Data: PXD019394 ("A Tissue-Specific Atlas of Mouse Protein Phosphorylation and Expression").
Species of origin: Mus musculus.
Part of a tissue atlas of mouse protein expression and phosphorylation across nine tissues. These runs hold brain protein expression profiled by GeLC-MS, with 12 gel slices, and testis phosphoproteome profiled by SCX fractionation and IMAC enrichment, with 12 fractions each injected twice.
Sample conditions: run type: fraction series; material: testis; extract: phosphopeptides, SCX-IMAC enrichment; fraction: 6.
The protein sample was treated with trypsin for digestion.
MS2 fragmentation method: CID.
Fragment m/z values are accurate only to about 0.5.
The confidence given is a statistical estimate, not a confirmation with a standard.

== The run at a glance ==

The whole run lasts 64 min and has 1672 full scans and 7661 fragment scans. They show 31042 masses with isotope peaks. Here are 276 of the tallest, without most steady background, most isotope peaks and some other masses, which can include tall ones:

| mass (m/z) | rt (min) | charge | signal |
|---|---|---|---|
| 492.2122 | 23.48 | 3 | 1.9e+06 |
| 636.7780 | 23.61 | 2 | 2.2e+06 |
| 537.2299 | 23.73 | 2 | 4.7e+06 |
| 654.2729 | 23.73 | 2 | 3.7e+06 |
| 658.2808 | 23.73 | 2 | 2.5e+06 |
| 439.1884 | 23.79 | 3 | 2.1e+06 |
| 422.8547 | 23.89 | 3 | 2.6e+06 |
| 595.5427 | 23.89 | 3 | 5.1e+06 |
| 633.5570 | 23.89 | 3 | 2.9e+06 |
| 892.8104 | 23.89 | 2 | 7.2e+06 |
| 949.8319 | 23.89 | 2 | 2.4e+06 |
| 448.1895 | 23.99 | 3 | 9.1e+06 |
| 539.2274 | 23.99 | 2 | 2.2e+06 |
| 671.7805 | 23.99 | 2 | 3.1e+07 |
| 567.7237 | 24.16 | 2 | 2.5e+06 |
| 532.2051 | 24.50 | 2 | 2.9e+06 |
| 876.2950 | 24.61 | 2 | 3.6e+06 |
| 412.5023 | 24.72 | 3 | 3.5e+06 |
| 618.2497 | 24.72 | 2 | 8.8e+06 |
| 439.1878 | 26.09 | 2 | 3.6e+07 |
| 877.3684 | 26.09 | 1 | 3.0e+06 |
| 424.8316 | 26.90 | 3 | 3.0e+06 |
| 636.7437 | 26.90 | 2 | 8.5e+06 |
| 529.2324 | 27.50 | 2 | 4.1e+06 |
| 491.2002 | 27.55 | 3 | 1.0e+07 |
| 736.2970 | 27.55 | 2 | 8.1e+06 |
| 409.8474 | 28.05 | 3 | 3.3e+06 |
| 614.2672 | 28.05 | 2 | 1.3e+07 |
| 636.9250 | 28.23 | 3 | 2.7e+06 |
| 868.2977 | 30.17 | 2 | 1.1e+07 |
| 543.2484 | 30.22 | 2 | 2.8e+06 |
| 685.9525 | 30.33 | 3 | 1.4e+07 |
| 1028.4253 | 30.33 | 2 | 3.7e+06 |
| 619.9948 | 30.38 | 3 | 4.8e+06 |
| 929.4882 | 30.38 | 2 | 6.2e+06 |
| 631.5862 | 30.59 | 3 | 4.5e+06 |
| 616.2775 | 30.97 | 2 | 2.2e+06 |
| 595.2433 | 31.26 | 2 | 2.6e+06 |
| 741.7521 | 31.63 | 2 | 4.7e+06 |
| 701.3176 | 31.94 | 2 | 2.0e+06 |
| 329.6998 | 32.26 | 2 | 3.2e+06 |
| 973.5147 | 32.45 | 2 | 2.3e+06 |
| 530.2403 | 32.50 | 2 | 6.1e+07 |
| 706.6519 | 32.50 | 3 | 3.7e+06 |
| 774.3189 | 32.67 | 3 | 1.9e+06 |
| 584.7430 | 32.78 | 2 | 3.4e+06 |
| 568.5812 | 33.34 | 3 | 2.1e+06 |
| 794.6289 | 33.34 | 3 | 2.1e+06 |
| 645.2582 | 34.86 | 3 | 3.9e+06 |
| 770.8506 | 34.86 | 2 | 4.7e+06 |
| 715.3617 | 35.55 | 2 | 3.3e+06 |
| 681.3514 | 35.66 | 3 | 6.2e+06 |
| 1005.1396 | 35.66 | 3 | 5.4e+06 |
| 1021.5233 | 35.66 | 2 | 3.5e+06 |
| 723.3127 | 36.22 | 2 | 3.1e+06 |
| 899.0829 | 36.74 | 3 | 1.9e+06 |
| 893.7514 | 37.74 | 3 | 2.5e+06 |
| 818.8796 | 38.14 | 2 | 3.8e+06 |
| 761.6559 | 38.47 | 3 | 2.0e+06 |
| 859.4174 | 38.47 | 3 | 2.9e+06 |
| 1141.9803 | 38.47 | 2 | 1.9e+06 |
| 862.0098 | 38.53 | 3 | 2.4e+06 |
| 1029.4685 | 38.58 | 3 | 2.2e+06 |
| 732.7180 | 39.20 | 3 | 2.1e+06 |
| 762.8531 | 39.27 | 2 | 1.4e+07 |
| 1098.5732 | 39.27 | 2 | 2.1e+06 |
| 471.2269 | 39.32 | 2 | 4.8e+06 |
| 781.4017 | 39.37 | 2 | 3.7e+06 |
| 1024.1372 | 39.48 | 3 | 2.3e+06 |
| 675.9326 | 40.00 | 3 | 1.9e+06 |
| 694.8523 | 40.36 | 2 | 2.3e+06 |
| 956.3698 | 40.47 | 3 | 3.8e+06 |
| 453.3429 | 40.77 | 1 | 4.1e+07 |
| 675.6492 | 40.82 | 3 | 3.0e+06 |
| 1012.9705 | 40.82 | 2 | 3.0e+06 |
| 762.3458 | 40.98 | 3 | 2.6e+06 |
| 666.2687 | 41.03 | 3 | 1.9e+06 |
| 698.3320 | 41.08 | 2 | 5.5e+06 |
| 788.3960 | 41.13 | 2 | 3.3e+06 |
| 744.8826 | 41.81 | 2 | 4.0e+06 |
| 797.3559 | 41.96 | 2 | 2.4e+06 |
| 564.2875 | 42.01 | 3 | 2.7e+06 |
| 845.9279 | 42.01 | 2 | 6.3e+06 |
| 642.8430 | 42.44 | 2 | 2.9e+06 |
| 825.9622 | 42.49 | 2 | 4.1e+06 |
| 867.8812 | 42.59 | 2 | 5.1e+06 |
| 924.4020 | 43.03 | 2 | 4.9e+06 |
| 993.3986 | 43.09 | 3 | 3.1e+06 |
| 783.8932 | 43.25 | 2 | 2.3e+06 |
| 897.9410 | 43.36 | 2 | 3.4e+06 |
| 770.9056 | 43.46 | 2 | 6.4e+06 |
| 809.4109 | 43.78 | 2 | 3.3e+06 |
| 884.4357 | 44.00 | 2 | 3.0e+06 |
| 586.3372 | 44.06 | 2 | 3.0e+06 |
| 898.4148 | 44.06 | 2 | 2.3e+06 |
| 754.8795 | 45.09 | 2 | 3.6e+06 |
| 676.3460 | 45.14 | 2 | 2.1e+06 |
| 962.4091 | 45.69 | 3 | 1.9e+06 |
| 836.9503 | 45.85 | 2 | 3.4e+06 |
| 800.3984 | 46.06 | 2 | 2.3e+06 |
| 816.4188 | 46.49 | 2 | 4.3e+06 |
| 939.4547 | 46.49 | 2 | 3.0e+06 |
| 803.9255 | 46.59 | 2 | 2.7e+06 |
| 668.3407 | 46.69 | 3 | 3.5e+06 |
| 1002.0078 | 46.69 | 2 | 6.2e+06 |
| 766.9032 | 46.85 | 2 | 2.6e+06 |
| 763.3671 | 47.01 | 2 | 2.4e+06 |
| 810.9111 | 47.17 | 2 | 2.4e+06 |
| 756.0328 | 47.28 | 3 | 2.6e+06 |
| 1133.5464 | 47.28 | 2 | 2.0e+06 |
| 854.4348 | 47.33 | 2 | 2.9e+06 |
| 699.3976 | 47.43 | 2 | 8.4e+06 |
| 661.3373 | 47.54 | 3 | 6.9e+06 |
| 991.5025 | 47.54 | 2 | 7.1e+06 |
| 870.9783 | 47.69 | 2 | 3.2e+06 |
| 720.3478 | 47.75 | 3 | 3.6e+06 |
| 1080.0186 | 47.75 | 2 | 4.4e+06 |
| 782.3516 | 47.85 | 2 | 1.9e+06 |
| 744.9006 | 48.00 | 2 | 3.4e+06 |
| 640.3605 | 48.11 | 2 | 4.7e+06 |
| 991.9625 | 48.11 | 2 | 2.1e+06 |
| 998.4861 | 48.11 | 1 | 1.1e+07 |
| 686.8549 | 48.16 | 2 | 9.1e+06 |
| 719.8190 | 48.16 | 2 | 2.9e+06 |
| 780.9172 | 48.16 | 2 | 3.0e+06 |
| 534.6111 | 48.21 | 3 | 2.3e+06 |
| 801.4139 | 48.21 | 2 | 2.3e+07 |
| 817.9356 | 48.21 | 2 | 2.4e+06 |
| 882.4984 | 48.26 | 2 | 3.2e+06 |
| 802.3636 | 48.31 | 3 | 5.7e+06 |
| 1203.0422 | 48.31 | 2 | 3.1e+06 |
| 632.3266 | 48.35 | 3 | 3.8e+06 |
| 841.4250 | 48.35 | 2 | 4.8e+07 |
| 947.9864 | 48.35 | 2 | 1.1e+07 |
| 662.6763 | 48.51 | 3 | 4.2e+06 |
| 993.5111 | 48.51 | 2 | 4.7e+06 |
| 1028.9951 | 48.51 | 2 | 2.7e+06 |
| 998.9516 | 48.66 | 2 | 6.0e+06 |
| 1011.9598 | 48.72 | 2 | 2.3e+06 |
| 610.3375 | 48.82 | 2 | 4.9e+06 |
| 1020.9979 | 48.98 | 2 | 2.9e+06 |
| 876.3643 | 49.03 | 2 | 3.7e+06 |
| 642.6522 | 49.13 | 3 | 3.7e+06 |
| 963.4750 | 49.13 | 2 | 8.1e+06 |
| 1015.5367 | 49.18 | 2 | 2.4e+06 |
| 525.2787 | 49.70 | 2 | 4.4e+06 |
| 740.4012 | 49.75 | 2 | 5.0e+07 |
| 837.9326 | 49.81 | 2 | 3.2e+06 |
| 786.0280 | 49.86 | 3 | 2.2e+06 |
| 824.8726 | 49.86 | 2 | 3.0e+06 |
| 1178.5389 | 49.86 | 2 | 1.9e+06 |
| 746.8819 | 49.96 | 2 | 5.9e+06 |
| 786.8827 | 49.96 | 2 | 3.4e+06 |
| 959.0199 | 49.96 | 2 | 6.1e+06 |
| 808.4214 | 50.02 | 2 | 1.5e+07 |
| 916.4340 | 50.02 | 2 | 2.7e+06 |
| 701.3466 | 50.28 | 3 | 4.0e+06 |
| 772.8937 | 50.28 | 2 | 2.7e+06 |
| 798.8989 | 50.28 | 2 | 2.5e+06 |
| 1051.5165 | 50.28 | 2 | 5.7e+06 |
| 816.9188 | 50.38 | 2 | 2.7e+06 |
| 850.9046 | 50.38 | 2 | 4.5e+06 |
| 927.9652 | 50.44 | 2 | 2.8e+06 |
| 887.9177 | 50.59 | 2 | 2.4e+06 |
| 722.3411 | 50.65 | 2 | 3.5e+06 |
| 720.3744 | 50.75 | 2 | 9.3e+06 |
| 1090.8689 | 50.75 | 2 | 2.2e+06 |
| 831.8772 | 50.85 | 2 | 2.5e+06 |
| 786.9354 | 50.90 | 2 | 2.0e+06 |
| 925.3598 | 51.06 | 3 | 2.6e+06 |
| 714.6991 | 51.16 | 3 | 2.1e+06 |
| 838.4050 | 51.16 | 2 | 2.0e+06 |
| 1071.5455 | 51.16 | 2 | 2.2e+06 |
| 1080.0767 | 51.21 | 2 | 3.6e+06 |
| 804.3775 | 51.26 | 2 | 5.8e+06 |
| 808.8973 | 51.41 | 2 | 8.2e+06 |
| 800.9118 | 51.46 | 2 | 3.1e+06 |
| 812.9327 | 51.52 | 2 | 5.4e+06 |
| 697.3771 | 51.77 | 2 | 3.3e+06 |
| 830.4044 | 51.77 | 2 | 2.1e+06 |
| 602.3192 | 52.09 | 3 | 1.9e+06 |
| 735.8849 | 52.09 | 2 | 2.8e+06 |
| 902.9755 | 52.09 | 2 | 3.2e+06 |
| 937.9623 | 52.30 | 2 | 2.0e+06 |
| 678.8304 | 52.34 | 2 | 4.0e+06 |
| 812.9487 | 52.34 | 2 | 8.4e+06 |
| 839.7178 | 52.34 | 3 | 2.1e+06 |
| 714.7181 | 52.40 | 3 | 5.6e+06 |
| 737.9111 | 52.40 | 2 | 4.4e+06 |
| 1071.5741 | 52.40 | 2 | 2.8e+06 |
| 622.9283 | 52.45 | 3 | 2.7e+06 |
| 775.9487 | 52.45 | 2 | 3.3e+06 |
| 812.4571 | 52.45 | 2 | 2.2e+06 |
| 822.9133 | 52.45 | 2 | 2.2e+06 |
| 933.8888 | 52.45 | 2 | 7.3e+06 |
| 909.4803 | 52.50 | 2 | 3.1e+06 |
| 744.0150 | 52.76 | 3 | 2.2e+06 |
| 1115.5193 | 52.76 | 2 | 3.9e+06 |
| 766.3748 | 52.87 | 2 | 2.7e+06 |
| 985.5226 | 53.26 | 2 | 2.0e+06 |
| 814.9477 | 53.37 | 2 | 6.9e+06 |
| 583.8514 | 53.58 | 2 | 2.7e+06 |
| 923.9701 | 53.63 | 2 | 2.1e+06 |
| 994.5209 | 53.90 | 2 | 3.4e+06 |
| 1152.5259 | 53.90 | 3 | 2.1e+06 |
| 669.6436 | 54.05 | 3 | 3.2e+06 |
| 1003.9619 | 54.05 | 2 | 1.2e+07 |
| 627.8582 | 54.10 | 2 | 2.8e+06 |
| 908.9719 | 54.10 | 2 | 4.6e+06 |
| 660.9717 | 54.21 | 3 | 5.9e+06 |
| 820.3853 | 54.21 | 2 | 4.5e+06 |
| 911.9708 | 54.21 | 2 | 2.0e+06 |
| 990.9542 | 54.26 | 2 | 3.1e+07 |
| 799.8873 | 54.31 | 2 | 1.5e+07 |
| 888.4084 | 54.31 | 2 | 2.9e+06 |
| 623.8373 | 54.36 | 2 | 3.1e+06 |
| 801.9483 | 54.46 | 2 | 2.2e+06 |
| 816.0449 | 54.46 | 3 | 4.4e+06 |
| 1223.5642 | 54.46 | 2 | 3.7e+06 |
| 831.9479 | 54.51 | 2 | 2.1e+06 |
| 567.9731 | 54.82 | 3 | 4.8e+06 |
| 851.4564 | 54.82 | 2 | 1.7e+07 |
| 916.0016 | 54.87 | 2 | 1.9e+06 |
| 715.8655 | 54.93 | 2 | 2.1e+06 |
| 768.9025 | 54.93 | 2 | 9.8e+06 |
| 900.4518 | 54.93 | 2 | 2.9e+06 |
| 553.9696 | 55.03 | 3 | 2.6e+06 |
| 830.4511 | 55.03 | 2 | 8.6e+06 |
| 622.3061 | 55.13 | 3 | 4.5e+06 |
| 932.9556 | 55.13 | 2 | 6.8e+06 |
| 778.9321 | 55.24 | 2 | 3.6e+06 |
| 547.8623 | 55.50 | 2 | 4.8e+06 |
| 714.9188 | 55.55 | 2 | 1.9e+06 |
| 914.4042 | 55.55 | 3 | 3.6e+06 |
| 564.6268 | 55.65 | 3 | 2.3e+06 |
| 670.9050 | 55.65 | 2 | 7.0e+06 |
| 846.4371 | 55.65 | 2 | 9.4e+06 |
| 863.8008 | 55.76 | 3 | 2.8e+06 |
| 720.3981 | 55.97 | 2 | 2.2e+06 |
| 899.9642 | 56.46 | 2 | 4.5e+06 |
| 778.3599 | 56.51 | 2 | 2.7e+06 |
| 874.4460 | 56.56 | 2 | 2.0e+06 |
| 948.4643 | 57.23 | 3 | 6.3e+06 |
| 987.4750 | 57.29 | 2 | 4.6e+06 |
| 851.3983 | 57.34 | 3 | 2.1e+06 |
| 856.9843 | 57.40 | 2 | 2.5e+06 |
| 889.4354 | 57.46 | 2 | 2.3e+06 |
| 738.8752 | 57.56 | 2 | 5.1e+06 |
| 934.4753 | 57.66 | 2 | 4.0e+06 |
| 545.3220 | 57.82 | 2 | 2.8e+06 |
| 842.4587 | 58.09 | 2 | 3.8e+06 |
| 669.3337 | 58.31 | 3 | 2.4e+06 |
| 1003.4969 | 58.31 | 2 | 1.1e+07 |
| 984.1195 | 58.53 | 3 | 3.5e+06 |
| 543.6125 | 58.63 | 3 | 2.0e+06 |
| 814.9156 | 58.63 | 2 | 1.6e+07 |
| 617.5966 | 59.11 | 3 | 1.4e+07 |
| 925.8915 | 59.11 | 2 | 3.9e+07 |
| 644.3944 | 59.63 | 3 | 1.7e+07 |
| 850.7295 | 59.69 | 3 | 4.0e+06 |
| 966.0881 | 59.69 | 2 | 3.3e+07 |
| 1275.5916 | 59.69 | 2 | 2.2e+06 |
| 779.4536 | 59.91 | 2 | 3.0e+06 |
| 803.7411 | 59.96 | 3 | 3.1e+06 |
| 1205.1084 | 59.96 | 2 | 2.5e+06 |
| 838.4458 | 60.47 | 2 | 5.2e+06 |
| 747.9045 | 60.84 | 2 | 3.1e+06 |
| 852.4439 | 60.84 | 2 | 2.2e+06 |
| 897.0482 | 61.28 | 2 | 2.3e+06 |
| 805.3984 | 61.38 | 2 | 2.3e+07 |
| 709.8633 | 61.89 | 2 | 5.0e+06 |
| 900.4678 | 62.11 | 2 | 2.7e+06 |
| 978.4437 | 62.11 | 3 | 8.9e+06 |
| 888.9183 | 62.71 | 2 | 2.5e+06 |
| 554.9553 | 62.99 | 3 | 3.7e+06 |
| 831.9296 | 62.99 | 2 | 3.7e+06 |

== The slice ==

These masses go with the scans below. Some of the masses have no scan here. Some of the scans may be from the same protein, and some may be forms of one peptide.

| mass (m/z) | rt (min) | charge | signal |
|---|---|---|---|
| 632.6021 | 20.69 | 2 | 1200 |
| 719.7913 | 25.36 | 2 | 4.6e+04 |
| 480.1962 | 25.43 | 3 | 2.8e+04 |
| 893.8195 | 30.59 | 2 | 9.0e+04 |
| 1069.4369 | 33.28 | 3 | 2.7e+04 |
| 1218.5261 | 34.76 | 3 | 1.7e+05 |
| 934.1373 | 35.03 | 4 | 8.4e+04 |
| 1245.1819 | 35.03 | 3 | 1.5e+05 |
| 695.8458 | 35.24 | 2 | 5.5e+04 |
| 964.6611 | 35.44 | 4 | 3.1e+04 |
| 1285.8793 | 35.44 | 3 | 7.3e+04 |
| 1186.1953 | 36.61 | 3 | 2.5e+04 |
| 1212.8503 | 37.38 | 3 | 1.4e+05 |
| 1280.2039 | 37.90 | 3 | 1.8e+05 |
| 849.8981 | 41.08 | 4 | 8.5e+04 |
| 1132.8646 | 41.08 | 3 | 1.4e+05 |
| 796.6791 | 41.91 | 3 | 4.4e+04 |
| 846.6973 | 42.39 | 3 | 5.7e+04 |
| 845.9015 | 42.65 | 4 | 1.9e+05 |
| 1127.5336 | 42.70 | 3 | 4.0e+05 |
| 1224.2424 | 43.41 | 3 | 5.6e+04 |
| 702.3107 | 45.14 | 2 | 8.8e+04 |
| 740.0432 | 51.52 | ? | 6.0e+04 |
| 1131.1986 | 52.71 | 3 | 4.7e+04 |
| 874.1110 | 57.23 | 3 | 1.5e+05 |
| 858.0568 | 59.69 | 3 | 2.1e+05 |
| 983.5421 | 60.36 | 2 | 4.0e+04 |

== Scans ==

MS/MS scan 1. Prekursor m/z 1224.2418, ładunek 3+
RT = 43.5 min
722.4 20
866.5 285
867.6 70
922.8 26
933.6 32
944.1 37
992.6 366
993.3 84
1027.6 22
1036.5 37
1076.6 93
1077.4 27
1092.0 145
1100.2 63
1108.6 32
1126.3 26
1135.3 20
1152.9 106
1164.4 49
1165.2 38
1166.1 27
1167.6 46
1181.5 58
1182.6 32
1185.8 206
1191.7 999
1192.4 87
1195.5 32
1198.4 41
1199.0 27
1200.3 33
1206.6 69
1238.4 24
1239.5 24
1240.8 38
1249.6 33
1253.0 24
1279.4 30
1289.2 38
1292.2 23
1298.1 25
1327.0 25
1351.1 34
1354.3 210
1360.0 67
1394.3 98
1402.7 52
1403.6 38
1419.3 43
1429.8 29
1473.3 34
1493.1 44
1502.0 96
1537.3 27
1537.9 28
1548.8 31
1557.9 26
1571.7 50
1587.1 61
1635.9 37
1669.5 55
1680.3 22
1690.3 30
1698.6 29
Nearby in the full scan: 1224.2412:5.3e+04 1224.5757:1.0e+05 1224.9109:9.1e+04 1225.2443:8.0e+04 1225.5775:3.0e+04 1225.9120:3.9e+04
Peak annotations:
* 866.5 = y7
* 867.6 = y7 M+1
* 944.1 = y16^2+
* 992.6 = y17^2+
* 1076.6 = y9
* 1077.4 = y9 M+1
* 1100.2 = y19^2+
* 1152.9 = y30^3+
* 1167.6 = b22-98^2+
* 1191.7 = precursor-98^3+
* 1354.3 = b25-98^2+
* 1394.3 = b25-18^2+
* 1402.7 = b26-98^2+
* 1473.3 = y25^2+
* 1502.0 = y26^2+ or b27^2+
* 1635.9 = y28^2+
Likeliest peptide: ITSVS(ph)TGNLC(cam)TEEQSPPPRPEAYPIPTQTYTR, probability 0.55; alternatively ITSVST(ph)GNLC(cam)TEEQSPPPRPEAYPIPTQTYTR, probability 0.15; alternatively ITS(ph)VSTGNLC(cam)TEEQSPPPRPEAYPIPTQTYTR, probability 0.15; alternatively IT(ph)SVSTGNLC(cam)TEEQSPPPRPEAYPIPTQTYTR, probability 0.05

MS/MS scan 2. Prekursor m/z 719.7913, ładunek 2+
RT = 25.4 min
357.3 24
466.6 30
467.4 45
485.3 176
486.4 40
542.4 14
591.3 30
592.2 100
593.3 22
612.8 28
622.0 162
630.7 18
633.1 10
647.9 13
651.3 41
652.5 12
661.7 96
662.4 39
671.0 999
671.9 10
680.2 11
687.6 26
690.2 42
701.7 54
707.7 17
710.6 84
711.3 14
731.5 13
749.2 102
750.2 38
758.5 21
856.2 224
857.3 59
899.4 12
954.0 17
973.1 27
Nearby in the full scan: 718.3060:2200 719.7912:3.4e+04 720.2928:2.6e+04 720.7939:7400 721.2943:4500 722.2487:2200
Peak annotations:
* 485.3 = y5
* 486.4 = y5 M+1
* 591.3 = y11^2+
* 592.2 = b7-98
* 593.3 = b7-98 M+1
* 651.3 = y7-98
* 671.0 = precursor-98^2+
* 690.2 = b7
* 710.6 = precursor-18^2+
* 749.2 = y7
* 750.2 = y7 M+1
* 856.2 = b9-98
* 857.3 = b9-98 M+1
* 973.1 = y9
Likeliest peptide: SGIAHGS(ph)PS(ph)PPGSK, probability 0.90

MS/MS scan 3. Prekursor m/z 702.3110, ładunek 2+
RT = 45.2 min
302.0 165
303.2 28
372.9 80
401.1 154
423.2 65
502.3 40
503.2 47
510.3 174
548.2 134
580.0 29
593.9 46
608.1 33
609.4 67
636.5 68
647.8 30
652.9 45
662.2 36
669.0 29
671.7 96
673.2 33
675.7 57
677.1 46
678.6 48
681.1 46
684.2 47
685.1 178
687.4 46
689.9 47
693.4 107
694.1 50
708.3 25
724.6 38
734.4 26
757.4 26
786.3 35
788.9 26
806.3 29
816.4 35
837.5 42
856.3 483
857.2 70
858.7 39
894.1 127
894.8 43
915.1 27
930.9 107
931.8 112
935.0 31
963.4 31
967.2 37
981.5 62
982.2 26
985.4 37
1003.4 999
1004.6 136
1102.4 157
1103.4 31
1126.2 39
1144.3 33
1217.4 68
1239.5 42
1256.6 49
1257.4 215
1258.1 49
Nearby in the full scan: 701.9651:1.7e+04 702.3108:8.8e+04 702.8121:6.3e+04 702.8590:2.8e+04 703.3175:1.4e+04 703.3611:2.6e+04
Peak annotations:
* 302.0 = b3
* 401.1 = b4
* 423.2 = y3
* 510.3 = y4
* 548.2 = b5
* 693.4 = precursor-18^2+
* 856.3 = y7
* 857.2 = y7 M+1
* 894.1 = b8
* 985.4 = y8-18
* 1003.4 = y8
* 1004.6 = y8 M+1
* 1102.4 = y9
* 1103.4 = y9 M+1
* 1144.3 = b10
* 1217.4 = y10
* 1257.4 = b11
Likeliest peptide: DADVFC(cam)GESYLK, probability 0.99

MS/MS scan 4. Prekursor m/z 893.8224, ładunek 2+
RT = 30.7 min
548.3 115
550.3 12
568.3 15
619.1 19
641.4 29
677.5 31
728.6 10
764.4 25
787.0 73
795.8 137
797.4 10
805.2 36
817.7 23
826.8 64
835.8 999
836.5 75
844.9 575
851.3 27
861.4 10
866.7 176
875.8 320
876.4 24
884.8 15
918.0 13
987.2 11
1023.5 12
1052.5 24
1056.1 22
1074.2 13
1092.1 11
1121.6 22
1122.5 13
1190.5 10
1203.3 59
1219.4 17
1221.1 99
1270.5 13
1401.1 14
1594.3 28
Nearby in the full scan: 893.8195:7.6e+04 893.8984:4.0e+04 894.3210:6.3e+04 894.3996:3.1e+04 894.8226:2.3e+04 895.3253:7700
Peak annotations:
* 548.3 = y4
* 677.5 = y5
* 764.4 = y6
* 844.9 = precursor-98^2+
* 851.3 = y7
* 1052.5 = y10
* 1121.6 = y11-98
* 1122.5 = y11-98 M+1
* 1221.1 = b11-18
Likeliest peptide: ERS(ph)DS(ph)GGSSSEPFER, probability 0.75; alternatively ERS(ph)DSGGS(ph)SSEPFER, probability 0.20

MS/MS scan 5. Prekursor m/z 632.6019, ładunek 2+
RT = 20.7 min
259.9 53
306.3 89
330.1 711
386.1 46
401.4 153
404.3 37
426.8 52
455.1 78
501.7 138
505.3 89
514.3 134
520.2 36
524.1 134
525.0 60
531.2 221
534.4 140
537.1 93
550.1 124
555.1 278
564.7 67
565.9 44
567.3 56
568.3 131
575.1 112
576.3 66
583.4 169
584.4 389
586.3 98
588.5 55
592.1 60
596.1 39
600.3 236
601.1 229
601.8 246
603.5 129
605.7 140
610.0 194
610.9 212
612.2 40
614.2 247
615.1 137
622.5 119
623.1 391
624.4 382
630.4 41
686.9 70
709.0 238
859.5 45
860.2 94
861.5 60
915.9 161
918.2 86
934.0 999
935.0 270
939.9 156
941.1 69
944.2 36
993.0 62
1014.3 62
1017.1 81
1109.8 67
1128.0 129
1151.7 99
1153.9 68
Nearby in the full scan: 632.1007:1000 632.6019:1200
Peak annotations: none
Likeliest peptide: unknown

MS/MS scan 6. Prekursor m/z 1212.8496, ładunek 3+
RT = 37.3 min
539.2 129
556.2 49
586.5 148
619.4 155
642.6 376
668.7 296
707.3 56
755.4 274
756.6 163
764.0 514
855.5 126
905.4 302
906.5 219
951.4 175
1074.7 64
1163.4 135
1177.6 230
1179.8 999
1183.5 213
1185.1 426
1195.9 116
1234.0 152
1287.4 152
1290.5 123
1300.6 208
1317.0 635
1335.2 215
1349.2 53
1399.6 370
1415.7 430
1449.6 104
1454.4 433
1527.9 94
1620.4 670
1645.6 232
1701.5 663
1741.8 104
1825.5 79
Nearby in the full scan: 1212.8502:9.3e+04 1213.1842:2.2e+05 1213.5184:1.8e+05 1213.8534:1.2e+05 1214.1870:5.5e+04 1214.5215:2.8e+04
Peak annotations:
* 707.3 = y12^2+
* 764.0 = y13^2+
* 1179.8 = precursor-98^3+
* 1185.1 = y22-98^2+
* 1234.0 = y22^2+
* 1349.2 = y24^2+
* 1399.6 = y25^2+
* 1527.9 = y27^2+
* 1620.4 = y29^2+
* 1645.6 = b30^2+
* 1701.5 = b31-18^2+
Likeliest peptide: (pyro)-QADVADQQTTELPAENGETENQS(ph)PASEEEKEAK, probability 0.70; alternatively (pyro)-QADVADQQTTELPAENGETENQSPAS(ph)EEEKEAK, probability 0.15

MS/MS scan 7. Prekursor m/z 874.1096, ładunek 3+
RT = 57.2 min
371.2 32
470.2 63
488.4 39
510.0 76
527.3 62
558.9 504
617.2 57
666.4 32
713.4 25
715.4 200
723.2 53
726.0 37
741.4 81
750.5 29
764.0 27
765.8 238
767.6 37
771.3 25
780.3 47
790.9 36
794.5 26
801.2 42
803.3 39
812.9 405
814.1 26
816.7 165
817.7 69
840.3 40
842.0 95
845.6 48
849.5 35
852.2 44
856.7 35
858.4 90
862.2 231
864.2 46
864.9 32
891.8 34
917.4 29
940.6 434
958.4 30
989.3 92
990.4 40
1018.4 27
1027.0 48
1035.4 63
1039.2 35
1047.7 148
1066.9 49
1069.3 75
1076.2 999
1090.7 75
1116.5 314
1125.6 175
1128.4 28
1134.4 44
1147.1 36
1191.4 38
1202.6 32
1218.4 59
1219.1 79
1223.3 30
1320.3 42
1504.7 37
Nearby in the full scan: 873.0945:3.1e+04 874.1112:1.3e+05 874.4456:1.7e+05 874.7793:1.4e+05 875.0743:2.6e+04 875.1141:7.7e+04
Peak annotations:
* 371.2 = b3
* 470.2 = b4
* 527.3 = b5
* 558.9 = y9^2+
* 715.4 = y12^2+
* 741.4 = b7
* 765.8 = y13^2+
* 767.6 = y14-98^2+
* 812.9 = y21^3+
* 816.7 = y14^2+
* 858.4 = y15-17^2+ or y15-18^2+
* 940.6 = y16^2+
* 989.3 = b9
* 990.4 = b9 M+1
* 1047.7 = y18^2+
* 1076.2 = y19^2+
* 1090.7 = b10
* 1116.5 = y9
* 1125.6 = y20^2+
* 1191.4 = b11
* 1504.7 = b14
Likeliest peptide: LAWVGDVFTTTPTDPRPLTS(ph)PLR, probability 0.90; alternatively LAWVGDVFTTTPTDPRPLT(ph)SPLR, probability 0.05

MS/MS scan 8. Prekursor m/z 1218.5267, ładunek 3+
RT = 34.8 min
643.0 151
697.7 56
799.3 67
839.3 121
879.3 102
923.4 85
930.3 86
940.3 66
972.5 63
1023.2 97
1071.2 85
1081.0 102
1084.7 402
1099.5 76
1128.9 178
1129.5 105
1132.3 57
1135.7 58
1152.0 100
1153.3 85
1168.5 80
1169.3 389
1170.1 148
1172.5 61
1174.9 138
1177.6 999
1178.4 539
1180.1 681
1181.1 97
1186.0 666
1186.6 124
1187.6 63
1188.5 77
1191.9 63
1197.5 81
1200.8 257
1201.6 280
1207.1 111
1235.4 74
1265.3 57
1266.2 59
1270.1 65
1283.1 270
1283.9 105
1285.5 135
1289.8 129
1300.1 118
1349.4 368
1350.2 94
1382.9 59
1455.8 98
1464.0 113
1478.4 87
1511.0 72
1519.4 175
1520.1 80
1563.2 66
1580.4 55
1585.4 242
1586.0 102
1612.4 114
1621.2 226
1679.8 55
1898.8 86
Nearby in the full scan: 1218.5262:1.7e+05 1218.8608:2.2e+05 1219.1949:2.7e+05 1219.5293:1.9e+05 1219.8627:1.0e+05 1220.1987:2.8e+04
Peak annotations:
* 643.0 = y11^2+
* 839.3 = b8-17
* 1081.0 = y29^3+
* 1084.7 = y19-18^2+
* 1099.5 = y10-98
* 1128.9 = y20^2+ or y21-98^2+
* 1168.5 = y21-18^2+
* 1177.6 = y21^2+
* 1186.0 = precursor-98^3+
* 1186.6 = y11-98
* 1197.5 = y10
* 1300.1 = y24-98^2+
* 1349.4 = y24^2+
* 1464.0 = y26^2+
* 1585.4 = y28^2+
* 1621.2 = y29^2+ or y30-98^2+
Likeliest peptide: QADVADQQTTELPAENGETENQSPAS(ph)EEEKEAK, probability 0.50; alternatively QADVADQQTTELPAENGETENQS(ph)PASEEEKEAK, probability 0.35

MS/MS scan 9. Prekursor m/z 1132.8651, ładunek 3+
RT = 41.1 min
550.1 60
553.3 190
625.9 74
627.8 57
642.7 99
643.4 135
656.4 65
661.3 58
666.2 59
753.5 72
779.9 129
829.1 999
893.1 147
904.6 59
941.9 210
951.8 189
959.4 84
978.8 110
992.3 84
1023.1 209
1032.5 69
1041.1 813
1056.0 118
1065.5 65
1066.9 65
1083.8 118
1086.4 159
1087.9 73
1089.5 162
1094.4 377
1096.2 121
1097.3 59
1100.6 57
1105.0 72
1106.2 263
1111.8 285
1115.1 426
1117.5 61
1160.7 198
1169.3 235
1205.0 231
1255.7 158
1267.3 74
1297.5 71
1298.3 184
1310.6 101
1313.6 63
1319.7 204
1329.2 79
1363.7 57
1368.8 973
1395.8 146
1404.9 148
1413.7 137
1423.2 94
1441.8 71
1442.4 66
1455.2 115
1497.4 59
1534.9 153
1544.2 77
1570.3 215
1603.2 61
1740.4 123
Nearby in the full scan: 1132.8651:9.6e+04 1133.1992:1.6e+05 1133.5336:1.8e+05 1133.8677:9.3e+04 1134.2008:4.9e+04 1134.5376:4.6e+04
Peak annotations:
* 553.3 = y5
* 643.4 = b6-18
* 661.3 = b6
* 753.5 = y7
* 829.1 = y15^2+
* 893.1 = y17-98^2+
* 941.9 = y17^2+
* 951.8 = y9
* 992.3 = y19-98^2+ or y18^2+
* 1041.1 = y19^2+
* 1160.7 = y22-18^2+
* 1205.0 = y23^2+
* 1255.7 = y24^2+
* 1313.6 = b25-18^2+
* 1368.8 = y26^2+
* 1413.7 = b14
* 1442.4 = y27^2+
* 1497.4 = y28-18^2+
* 1534.9 = y29^2+
* 1570.3 = y30^2+
Likeliest peptide: EQAGQM(ox)PETAAGEPTPEPPRTSS(ph)PTSLPPLAR, probability 0.85; alternatively EQAGQM(ox)PETAAGEPTPEPPRTS(ph)SPTSLPPLAR, probability 0.10

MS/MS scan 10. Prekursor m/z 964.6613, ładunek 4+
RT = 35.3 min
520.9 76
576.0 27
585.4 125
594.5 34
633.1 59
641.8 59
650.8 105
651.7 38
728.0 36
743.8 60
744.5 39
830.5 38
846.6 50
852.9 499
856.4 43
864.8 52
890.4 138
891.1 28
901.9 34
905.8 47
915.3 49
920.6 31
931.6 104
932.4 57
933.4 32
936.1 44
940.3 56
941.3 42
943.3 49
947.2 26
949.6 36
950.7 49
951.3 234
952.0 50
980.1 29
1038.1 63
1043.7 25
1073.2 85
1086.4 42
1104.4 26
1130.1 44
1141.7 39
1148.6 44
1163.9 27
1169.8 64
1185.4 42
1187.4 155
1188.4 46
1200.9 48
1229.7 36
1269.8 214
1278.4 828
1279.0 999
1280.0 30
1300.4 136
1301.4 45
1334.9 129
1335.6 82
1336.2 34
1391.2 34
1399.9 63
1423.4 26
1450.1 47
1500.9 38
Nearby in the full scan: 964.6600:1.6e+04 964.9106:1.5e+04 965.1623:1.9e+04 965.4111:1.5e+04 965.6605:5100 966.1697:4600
Peak annotations:
* 650.8 = b12^2+
* 852.9 = y23^3+
* 856.4 = b8
* 890.4 = y24^3+
* 949.6 = b18^2+
* 980.1 = y17^2+
* 1073.2 = y19^2+
* 1130.1 = y20^2+
* 1187.4 = b11
* 1188.4 = b11 M+1
* 1278.4 = y23^2+
* 1300.4 = b12
* 1301.4 = b12 M+1
* 1334.9 = y24^2+
* 1450.1 = y26^2+
Likeliest peptide: QADVADQQTTELPAENGETENQS(ph)PASEEEKEAKSD, probability 0.50; alternatively QADVADQQTTELPAENGETENQSPASEEEKEAKS(ph)D, probability 0.20; alternatively QADVADQQTTELPAENGETENQSPAS(ph)EEEKEAKSD, probability 0.20

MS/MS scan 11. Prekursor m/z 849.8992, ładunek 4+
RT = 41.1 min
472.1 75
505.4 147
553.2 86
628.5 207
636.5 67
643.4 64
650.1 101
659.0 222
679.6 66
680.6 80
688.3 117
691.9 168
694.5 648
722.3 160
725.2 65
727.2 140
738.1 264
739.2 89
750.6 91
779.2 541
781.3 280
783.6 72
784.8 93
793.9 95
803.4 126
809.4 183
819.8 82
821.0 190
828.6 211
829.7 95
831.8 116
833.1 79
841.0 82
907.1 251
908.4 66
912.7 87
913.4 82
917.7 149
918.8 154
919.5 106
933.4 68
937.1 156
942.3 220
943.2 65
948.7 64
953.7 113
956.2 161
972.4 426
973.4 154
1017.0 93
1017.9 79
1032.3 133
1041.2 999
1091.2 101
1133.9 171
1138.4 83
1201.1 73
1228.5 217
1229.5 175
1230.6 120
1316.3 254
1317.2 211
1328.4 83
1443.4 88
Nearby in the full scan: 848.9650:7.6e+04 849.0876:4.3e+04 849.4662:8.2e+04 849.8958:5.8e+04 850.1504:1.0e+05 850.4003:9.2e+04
Peak annotations:
* 553.2 = y5
* 628.5 = y17^3+
* 643.4 = b6-18
* 694.5 = y19^3+
* 919.5 = b18^2+
* 942.3 = y17^2+
* 1041.2 = y19^2+
Likeliest peptide: EQAGQM(ox)PETAAGEPTPEPPRTSS(ph)PTSLPPLAR, probability 0.30; alternatively EQAGQM(ox)PETAAGEPTPEPPRTSSPTS(ph)LPPLAR, probability 0.20; alternatively EQAGQM(ox)PETAAGEPTPEPPRTS(ph)SPTSLPPLAR, probability 0.10; alternatively EQAGQM(ox)PETAAGEPTPEPPRTSSPT(ph)SLPPLAR, probability 0.10

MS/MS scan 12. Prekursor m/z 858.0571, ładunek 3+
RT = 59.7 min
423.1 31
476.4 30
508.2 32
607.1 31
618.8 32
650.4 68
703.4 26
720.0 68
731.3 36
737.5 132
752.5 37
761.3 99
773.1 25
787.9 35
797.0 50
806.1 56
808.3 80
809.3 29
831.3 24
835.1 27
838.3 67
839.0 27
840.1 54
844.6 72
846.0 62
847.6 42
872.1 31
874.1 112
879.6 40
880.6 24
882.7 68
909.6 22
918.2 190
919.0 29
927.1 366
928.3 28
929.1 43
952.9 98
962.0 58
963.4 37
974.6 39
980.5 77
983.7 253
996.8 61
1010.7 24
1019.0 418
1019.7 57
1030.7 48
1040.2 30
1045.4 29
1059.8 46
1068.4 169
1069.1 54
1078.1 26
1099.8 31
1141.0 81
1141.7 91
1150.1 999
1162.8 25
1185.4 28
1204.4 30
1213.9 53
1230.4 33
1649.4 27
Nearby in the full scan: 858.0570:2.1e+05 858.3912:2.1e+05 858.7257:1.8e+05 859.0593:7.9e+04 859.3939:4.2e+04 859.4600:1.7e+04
Peak annotations:
* 476.4 = y4
* 607.1 = b5
* 650.4 = y6
* 737.5 = y7
* 808.3 = y8
* 809.3 = y8 M+1
* 847.6 = b14^2+
* 874.1 = b15-18^2+
* 879.6 = y9
* 880.6 = y9 M+1
* 918.2 = b16^2+ or y17-18^2+
* 927.1 = y17^2+
* 952.9 = b17-18^2+
* 962.0 = b17^2+
* 983.7 = y18^2+
* 1019.0 = y19^2+
* 1068.4 = y20^2+
* 1141.0 = y21-18^2+
* 1150.1 = y21^2+
Likeliest peptide: LC(cam)YVALGFEQEMAT(ph)AASSSSLEK, probability 0.80; alternatively LC(cam)Y(ph)VALGFEQEMATAASSSSLEK, probability 0.10

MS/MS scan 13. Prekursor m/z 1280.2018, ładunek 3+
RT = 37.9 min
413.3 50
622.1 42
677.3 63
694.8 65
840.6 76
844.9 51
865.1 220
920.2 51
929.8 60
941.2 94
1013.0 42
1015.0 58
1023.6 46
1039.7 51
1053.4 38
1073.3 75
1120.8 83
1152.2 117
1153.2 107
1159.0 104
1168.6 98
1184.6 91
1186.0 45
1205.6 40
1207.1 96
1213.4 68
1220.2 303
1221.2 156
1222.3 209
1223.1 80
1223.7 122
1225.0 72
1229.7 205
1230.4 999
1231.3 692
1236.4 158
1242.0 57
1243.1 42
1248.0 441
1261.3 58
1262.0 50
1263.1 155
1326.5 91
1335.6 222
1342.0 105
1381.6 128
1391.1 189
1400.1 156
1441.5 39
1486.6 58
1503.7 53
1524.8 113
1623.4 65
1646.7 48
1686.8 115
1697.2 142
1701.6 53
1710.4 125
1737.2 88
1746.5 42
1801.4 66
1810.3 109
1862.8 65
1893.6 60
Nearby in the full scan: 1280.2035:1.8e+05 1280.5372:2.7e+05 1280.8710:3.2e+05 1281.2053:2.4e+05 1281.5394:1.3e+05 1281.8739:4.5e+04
Peak annotations:
* 677.3 = y6
* 694.8 = y13-98^2+
* 865.1 = y15^2+
* 941.2 = b18^2+
* 1023.6 = b10-18
* 1205.6 = y11-17
* 1207.1 = b33^3+
* 1222.3 = y11
* 1223.1 = y11 M+1
* 1230.4 = y22^2+
* 1248.0 = precursor-98^3+
* 1326.5 = y24-17^2+ or y24-18^2+
* 1391.1 = y25-17^2+ or y25-18^2+
* 1486.6 = y13
* 1697.2 = b32-98^2+
* 1710.4 = b31^2+
* 1737.2 = b32-17^2+ or b32-18^2+
* 1862.8 = b18-18
Likeliest peptide: (pyro)-QADVADQQTTELPAENGETENQS(ph)PASEEEKEAKSD, probability 0.40; alternatively (pyro)-QADVADQQTTELPAENGETENQSPAS(ph)EEEKEAKSD, probability 0.35; alternatively (pyro)-QADVADQQTTELPAENGETENQSPASEEEKEAKS(ph)D, probability 0.15

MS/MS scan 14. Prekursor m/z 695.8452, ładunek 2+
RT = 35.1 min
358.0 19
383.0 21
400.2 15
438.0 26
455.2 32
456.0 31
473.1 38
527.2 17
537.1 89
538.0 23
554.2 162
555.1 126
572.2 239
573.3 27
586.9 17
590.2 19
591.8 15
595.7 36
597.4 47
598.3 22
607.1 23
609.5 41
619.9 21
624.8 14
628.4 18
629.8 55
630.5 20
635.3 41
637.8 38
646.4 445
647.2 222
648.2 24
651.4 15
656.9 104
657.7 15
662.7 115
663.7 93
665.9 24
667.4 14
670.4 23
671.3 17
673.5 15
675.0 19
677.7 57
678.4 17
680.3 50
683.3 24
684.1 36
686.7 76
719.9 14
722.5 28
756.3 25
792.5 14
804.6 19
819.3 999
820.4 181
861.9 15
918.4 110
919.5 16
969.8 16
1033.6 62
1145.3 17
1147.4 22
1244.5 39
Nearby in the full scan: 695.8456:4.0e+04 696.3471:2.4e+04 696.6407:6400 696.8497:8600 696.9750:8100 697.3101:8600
Peak annotations:
* 455.2 = b5-18
* 473.1 = b5
* 554.2 = b6-18
* 572.2 = b6
* 573.3 = b6 M+1
* 635.3 = y5
* 756.3 = b8
* 819.3 = y7
* 820.4 = y7 M+1
* 918.4 = y8
* 919.5 = y8 M+1
* 1033.6 = y9
* 1147.4 = y10
* 1244.5 = b12
Likeliest peptide: ATANDVPSPYEVK, probability 0.99

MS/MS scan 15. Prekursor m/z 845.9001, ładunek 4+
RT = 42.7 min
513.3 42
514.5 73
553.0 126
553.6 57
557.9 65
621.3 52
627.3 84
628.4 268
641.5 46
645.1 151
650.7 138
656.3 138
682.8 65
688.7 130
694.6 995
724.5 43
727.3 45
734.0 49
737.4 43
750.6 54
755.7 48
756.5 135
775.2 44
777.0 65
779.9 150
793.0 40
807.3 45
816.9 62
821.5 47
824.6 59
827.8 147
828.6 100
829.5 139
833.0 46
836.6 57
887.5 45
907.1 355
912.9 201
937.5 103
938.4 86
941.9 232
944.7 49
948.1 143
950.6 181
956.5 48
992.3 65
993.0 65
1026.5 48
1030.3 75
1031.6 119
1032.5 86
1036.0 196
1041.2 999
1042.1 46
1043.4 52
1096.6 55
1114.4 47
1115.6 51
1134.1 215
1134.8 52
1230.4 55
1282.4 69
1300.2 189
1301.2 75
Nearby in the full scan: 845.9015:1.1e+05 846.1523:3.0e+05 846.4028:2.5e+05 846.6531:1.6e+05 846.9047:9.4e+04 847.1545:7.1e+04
Peak annotations:
* 553.0 = y5
* 628.4 = y17^3+
* 645.1 = b6
* 650.7 = b13^2+
* 682.8 = y13-98^2+
* 694.6 = y19^3+
* 756.5 = y21^3+
* 779.9 = y15-98^2+ or y22^3+
* 912.9 = y26^3+
* 941.9 = y17^2+
* 1041.2 = y19^2+
* 1043.4 = b10
* 1114.4 = b11
* 1134.1 = y21^2+
* 1282.4 = b13-18
* 1300.2 = b13
* 1301.2 = b13 M+1
Likeliest peptide: EQAGQMPETAAGEPTPEPPRTSSPTS(ph)LPPLAR, probability 0.35; alternatively EQAGQMPETAAGEPTPEPPRTSS(ph)PTSLPPLAR, probability 0.35; alternatively EQAGQMPETAAGEPTPEPPRTSSPT(ph)SLPPLAR, probability 0.10; alternatively EQAGQMPETAAGEPTPEPPRTS(ph)SPTSLPPLAR, probability 0.10

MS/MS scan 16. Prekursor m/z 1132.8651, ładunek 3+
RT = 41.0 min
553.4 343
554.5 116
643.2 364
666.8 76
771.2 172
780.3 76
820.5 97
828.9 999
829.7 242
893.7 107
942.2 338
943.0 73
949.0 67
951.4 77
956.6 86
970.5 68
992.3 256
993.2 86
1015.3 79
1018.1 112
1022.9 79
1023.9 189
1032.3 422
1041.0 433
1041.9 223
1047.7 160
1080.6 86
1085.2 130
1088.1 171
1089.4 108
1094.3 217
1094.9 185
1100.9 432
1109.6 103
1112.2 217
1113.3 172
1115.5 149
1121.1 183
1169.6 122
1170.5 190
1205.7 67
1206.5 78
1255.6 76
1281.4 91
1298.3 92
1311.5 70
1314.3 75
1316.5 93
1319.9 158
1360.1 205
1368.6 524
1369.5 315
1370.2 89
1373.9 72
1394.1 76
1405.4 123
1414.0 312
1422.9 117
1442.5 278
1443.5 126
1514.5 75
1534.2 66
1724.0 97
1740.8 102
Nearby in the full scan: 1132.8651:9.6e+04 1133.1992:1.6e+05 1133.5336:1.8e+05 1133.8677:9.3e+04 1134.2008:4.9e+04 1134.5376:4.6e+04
Same precursor as scan 9 and at about the same time. Recurring here: that scan's y5, y9, y15^2+, y17^2+, y19^2+, y24^2+, y26^2+ and y27^2+.
Peak annotations:
* 553.4 = y5
* 554.5 = y5 M+1
* 643.2 = b6-18
* 828.9 = y15^2+
* 893.7 = y16^2+
* 942.2 = y17^2+
* 951.4 = y9
* 970.5 = b9-18
* 992.3 = y19-98^2+ or y18^2+
* 1032.3 = y19-18^2+
* 1041.0 = y19^2+
* 1085.2 = y21-98^2+
* 1169.6 = y22^2+ or b12-18
* 1170.5 = b12-17
* 1205.7 = y11
* 1206.5 = y24-98^2+
* 1255.6 = y24^2+
* 1316.5 = b13
* 1319.9 = y26-98^2+ or y25^2+
* 1368.6 = y26^2+
* 1373.9 = b27-98^2+
* 1422.9 = b27^2+
* 1442.5 = y27^2+
* 1514.5 = b15
* 1740.8 = b17
Likeliest peptide: EQAGQM(ox)PETAAGEPTPEPPRTSS(ph)PTSLPPLAR, probability 0.80; alternatively EQAGQM(ox)PETAAGEPTPEPPRTS(ph)SPTSLPPLAR, probability 0.15

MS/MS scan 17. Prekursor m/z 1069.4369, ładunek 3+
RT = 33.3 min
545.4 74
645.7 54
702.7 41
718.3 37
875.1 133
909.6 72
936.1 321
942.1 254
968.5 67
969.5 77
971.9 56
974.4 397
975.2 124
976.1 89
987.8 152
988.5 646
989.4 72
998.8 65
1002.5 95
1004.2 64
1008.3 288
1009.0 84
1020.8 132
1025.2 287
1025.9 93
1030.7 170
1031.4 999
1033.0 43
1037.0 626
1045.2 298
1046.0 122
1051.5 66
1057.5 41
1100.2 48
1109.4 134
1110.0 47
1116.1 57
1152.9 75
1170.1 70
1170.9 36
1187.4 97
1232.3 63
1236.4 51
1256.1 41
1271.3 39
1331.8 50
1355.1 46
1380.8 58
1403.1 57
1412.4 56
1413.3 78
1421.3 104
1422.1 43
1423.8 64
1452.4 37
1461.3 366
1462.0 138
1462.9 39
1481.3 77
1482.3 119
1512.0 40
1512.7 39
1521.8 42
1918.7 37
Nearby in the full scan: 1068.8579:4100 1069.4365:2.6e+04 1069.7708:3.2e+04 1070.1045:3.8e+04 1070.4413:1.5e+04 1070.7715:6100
Peak annotations:
* 702.7 = y13^2+
* 718.3 = b7-18
* 875.1 = y16^2+
* 936.1 = y26-18^3+
* 942.1 = y26^3+ or y27-98^3+
* 974.4 = y27^3+
* 987.8 = y18^2+
* 988.5 = y9
* 989.4 = y9 M+1
* 1008.3 = y28^3+
* 1037.0 = precursor-98^3+
* 1045.2 = y19^2+
* 1109.4 = y21^2+ or b22-98^2+
* 1187.4 = y23-98^2+
* 1232.3 = b12
* 1355.1 = y25^2+
* 1423.8 = b27^2+
* 1461.3 = y27^2+
* 1481.3 = b28^2+
* 1521.8 = b29-18^2+
Likeliest peptide: ALTPDS(ph)AS(ph)SGANPESQEDAETPAKEDSDVK, probability 0.45; alternatively ALTPDS(ph)ASS(ph)GANPESQEDAETPAKEDSDVK, probability 0.25; alternatively ALT(ph)PDSAS(ph)SGANPESQEDAETPAKEDSDVK, probability 0.10; alternatively ALT(ph)PDSASS(ph)GANPESQEDAETPAKEDSDVK, probability 0.05

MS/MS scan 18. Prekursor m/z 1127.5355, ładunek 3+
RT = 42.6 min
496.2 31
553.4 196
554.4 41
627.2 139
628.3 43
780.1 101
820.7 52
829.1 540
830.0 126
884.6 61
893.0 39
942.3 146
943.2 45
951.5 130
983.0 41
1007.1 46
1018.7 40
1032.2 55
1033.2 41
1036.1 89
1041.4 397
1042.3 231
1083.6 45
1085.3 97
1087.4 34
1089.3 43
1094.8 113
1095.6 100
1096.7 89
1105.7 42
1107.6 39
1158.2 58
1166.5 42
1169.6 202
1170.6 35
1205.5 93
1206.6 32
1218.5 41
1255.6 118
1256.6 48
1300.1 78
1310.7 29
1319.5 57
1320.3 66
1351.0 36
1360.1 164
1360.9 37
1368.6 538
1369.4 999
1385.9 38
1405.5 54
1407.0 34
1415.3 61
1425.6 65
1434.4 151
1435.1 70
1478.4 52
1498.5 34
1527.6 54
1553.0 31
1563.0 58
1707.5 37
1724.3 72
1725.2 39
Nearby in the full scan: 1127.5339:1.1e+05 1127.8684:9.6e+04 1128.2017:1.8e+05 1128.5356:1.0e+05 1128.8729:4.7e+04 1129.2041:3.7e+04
Relative to scan 9, the neutral mass is about 15.99 Da lighter. Recurring here: scan 9's y5, y9, y15^2+, y17^2+, y19^2+ and y26^2+. Moved by the same mass, divided by the ion's charge: scan 9's y27^2+ to 1434.4.
Peak annotations:
* 496.2 = b5-18
* 553.4 = y5
* 627.2 = b6-18
* 780.1 = y15-98^2+ or y22^3+
* 829.1 = y15^2+
* 893.0 = y17-98^2+
* 942.3 = y17^2+
* 951.5 = y9
* 1041.4 = y19^2+
* 1085.3 = y21-98^2+
* 1094.8 = precursor-98^3+
* 1105.7 = y20^2+
* 1107.6 = y11-98
* 1166.5 = b23-98^2+
* 1169.6 = y22^2+
* 1205.5 = y11
* 1319.5 = y26-98^2+
* 1360.1 = y26-17^2+ or y26-18^2+
* 1368.6 = y26^2+
* 1434.4 = y27^2+
* 1498.5 = b15
Likeliest peptide: EQAGQMPETAAGEPTPEPPRTSS(ph)PTSLPPLAR, probability 0.75; alternatively EQAGQMPETAAGEPTPEPPRTS(ph)SPTSLPPLAR, probability 0.15

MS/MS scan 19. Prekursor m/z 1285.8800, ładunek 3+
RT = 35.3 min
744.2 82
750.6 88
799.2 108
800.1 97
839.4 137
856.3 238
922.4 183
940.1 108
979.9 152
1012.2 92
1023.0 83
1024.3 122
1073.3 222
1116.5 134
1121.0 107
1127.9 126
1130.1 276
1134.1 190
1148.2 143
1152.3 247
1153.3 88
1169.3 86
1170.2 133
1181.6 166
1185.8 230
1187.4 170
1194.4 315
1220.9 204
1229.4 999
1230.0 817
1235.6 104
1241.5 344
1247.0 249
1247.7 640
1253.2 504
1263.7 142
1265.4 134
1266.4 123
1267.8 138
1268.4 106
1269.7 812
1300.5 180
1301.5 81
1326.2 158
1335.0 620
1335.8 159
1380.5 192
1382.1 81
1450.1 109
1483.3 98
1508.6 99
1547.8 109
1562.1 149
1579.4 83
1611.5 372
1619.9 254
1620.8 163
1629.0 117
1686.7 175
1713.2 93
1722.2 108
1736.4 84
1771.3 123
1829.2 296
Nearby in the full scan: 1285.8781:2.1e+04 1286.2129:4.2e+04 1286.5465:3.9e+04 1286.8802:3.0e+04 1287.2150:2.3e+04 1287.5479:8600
Peak annotations:
* 856.3 = b8
* 979.9 = y17^2+
* 1073.3 = y19^2+
* 1130.1 = y20^2+
* 1148.2 = y31^3+
* 1169.3 = b11-18
* 1187.4 = b11
* 1194.4 = y21^2+
* 1230.0 = y22^2+
* 1241.5 = b34^3+
* 1253.2 = precursor-98^3+
* 1300.5 = b12
* 1301.5 = b12 M+1
* 1335.0 = y24^2+
* 1450.1 = y26^2+
* 1629.0 = y29^2+
* 1771.3 = y32^2+
* 1829.2 = y33^2+
Likeliest peptide: QADVADQQTTELPAENGETENQS(ph)PASEEEKEAKSD, probability 0.80

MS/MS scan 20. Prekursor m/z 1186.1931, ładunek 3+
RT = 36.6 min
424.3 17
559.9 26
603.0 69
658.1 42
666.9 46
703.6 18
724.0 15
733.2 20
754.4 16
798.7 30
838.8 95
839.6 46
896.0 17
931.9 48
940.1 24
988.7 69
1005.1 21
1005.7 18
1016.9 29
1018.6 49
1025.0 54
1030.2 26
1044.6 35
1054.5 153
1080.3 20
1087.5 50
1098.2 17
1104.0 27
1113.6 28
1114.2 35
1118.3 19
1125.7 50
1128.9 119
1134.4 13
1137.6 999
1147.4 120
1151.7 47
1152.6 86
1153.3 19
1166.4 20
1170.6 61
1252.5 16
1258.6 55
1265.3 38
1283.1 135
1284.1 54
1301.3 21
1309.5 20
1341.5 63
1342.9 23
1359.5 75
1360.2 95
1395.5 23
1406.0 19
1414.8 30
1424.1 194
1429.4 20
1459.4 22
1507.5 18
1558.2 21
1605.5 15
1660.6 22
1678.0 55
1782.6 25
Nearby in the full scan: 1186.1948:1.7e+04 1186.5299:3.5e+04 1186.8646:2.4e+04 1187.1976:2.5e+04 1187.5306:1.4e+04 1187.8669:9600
Peak annotations:
* 666.9 = y12^2+
* 838.8 = y15^2+ or b16-18^2+
* 1044.6 = y19-18^2+
* 1054.5 = y29^3+
* 1104.0 = b21-18^2+
* 1125.7 = y31^3+
* 1128.9 = y21-18^2+ or y21-17^2+
* 1137.6 = y21^2+
* 1152.6 = b11-18
* 1170.6 = b11
* 1258.6 = y23^2+
* 1309.5 = y24^2+
* 1414.8 = y26-18^2+
* 1424.1 = y26^2+
Likeliest peptide: (pyro)-QADVADQQTTELPAENGETENQSPASEEEKEAK, probability 0.90

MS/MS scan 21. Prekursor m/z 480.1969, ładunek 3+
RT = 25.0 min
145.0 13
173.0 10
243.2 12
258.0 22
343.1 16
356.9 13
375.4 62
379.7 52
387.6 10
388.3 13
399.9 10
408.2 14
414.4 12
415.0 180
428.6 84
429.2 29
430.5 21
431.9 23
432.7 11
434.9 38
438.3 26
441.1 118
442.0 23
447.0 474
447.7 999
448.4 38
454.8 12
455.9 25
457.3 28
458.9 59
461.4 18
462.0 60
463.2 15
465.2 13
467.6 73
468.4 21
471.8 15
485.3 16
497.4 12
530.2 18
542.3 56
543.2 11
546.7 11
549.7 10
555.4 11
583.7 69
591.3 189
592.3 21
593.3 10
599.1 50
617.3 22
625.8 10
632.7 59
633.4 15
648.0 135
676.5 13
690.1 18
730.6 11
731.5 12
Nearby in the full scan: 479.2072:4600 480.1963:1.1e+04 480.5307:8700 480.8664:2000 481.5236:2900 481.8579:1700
Peak annotations:
* 258.0 = b3
* 375.4 = y7^2+
* 428.6 = b9-98^2+
* 447.7 = precursor-98^3+
* 458.9 = y8^2+
* 542.3 = y11-98^2+
* 591.3 = y11^2+
* 648.0 = y12^2+
Likeliest peptide: SGIAHGS(ph)PS(ph)PPGSK, probability 0.98

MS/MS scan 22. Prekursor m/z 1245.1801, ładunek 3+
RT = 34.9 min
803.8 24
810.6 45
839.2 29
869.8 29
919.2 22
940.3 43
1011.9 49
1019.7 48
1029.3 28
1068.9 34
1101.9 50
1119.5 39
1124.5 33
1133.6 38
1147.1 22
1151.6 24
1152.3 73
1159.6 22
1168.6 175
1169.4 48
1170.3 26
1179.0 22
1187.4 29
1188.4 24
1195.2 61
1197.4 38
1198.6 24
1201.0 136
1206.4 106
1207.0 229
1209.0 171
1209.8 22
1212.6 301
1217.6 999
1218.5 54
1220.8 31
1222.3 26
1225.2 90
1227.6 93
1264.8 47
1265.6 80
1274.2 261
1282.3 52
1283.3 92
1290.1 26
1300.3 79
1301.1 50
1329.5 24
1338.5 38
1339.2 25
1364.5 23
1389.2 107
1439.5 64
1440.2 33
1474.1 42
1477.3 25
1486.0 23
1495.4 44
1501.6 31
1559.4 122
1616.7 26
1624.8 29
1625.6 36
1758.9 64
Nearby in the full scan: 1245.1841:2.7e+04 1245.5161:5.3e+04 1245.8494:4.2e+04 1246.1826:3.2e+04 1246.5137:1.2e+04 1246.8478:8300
Peak annotations:
* 1011.9 = y17^2+
* 1029.3 = y8
* 1068.9 = y18^2+
* 1133.6 = y19^2+
* 1168.6 = y21-98^2+
* 1187.4 = b11
* 1188.4 = b11 M+1
* 1197.4 = y10
* 1209.0 = y21-17^2+ or y21-18^2+
* 1212.6 = precursor-98^3+
* 1217.6 = y21^2+
* 1225.2 = y22-98^2+
* 1274.2 = y22^2+
* 1338.5 = y23^2+
* 1364.5 = y11
* 1389.2 = y24^2+
Likeliest peptide: QADVADQQTTELPAENGETENQS(ph)PAS(ph)EEEKEAK, probability 0.95

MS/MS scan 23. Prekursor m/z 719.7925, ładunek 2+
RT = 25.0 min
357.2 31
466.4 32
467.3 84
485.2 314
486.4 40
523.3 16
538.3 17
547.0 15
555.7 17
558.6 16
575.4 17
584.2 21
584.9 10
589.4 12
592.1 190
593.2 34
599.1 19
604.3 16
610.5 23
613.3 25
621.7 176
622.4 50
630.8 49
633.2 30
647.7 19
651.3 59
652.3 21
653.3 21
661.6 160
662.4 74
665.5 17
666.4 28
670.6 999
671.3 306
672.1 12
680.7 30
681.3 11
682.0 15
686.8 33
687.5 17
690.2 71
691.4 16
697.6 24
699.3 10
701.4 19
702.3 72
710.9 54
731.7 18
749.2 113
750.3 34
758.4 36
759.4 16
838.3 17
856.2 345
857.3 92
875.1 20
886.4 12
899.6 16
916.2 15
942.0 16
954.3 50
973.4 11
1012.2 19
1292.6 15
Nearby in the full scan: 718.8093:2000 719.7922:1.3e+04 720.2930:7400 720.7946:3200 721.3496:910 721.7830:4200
Same precursor as scan 2 and at about the same time. The peaks in common include that scan's b7, y5 and y7.
Peak annotations:
* 467.3 = y5-18
* 485.2 = y5
* 486.4 = y5 M+1
* 592.1 = b7-98
* 593.2 = b7-98 M+1
* 651.3 = y7-98
* 670.6 = precursor-98^2+
* 690.2 = b7
* 710.9 = precursor-18^2+
* 749.2 = y7
* 750.3 = y7 M+1
* 856.2 = b9-98
* 857.3 = b9-98 M+1
* 954.3 = b9
Likeliest peptide: SGIAHGS(ph)PS(ph)PPGSK, probability 0.98

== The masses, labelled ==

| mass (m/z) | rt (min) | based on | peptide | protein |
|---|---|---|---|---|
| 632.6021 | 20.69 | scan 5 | no label | - |
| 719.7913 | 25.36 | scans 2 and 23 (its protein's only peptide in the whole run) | SGIAHGS(ph)PS(ph)PPGSK | Tox2 (rests on one peptide) |
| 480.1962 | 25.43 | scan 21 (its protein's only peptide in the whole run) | SGIAHGS(ph)PS(ph)PPGSK | Tox2 (rests on one peptide) |
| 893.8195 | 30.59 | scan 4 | ERS(ph)DS(ph)GGSSSEPFER (site uncertain) | Prrc2a |
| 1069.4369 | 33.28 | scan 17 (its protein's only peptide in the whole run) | ALTPDS(ph)AS(ph)SGANPESQEDAETPAKEDSDVK (site uncertain) | Plekho2 (rests on one peptide) |
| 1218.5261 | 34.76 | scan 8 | QADVADQQTTELPAENGETENQSPAS(ph)EEEKEAK (site uncertain) | Hmgn1 |
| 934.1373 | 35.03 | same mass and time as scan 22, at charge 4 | QADVADQQTTELPAENGETENQS(ph)PAS(ph)EEEKEAK | Hmgn1 |
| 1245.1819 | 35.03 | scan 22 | QADVADQQTTELPAENGETENQS(ph)PAS(ph)EEEKEAK | Hmgn1 |
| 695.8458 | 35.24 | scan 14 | ATANDVPSPYEVK | Pdia3 |
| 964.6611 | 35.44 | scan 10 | QADVADQQTTELPAENGETENQS(ph)PASEEEKEAKSD (site uncertain) | Hmgn1 |
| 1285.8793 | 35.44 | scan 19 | QADVADQQTTELPAENGETENQS(ph)PASEEEKEAKSD (uncertain) | Hmgn1, if the peptide is right |
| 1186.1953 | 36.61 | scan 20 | (pyro)-QADVADQQTTELPAENGETENQSPASEEEKEAK | Hmgn1 |
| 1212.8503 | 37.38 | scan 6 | (pyro)-QADVADQQTTELPAENGETENQS(ph)PASEEEKEAK (site uncertain) | Hmgn1 |
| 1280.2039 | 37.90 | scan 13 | (pyro)-QADVADQQTTELPAENGETENQS(ph)PASEEEKEAKSD (site uncertain) | Hmgn1 |
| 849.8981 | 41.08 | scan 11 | EQAGQM(ox)PETAAGEPTPEPPRTSS(ph)PTSLPPLAR (only a guess) | Eif4g3, if the peptide is right |
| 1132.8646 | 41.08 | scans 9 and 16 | EQAGQM(ox)PETAAGEPTPEPPRTSS(ph)PTSLPPLAR (site uncertain) | Eif4g3 |
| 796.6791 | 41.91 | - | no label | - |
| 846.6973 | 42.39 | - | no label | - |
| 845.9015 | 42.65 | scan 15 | EQAGQMPETAAGEPTPEPPRTSSPTS(ph)LPPLAR (site uncertain) | Eif4g3 |
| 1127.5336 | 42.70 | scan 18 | EQAGQMPETAAGEPTPEPPRTSS(ph)PTSLPPLAR (site uncertain) | Eif4g3 |
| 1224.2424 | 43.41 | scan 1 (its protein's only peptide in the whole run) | ITSVS(ph)TGNLC(cam)TEEQSPPPRPEAYPIPTQTYTR (site uncertain) | Afdn (rests on one peptide) |
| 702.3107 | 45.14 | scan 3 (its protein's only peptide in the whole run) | DADVFC(cam)GESYLK | Dnaaf4 (rests on one peptide) |
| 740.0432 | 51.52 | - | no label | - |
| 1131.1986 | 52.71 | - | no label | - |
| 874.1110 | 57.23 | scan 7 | LAWVGDVFTTTPTDPRPLTS(ph)PLR (site uncertain) | Prrc2a |
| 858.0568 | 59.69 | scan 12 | LC(cam)YVALGFEQEMAT(ph)AASSSSLEK (site uncertain) | a variant or close relative of Actg1 |
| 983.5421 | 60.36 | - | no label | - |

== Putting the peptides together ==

- Scans 4 and 7: 2 peptides of Protein PRRC2A (Prrc2a, Q7TSC1). These scans cover residues 757-771 and 789-811 of its 2158 residues.
- Scans 6, 8, 10, 13, 20 and 22: 2 peptides of Non-histone chromosomal protein HMG-14 (Hmgn1, P18608). These scans cover residues 62-96 of its 96 residues. Scan 19 may belong here too.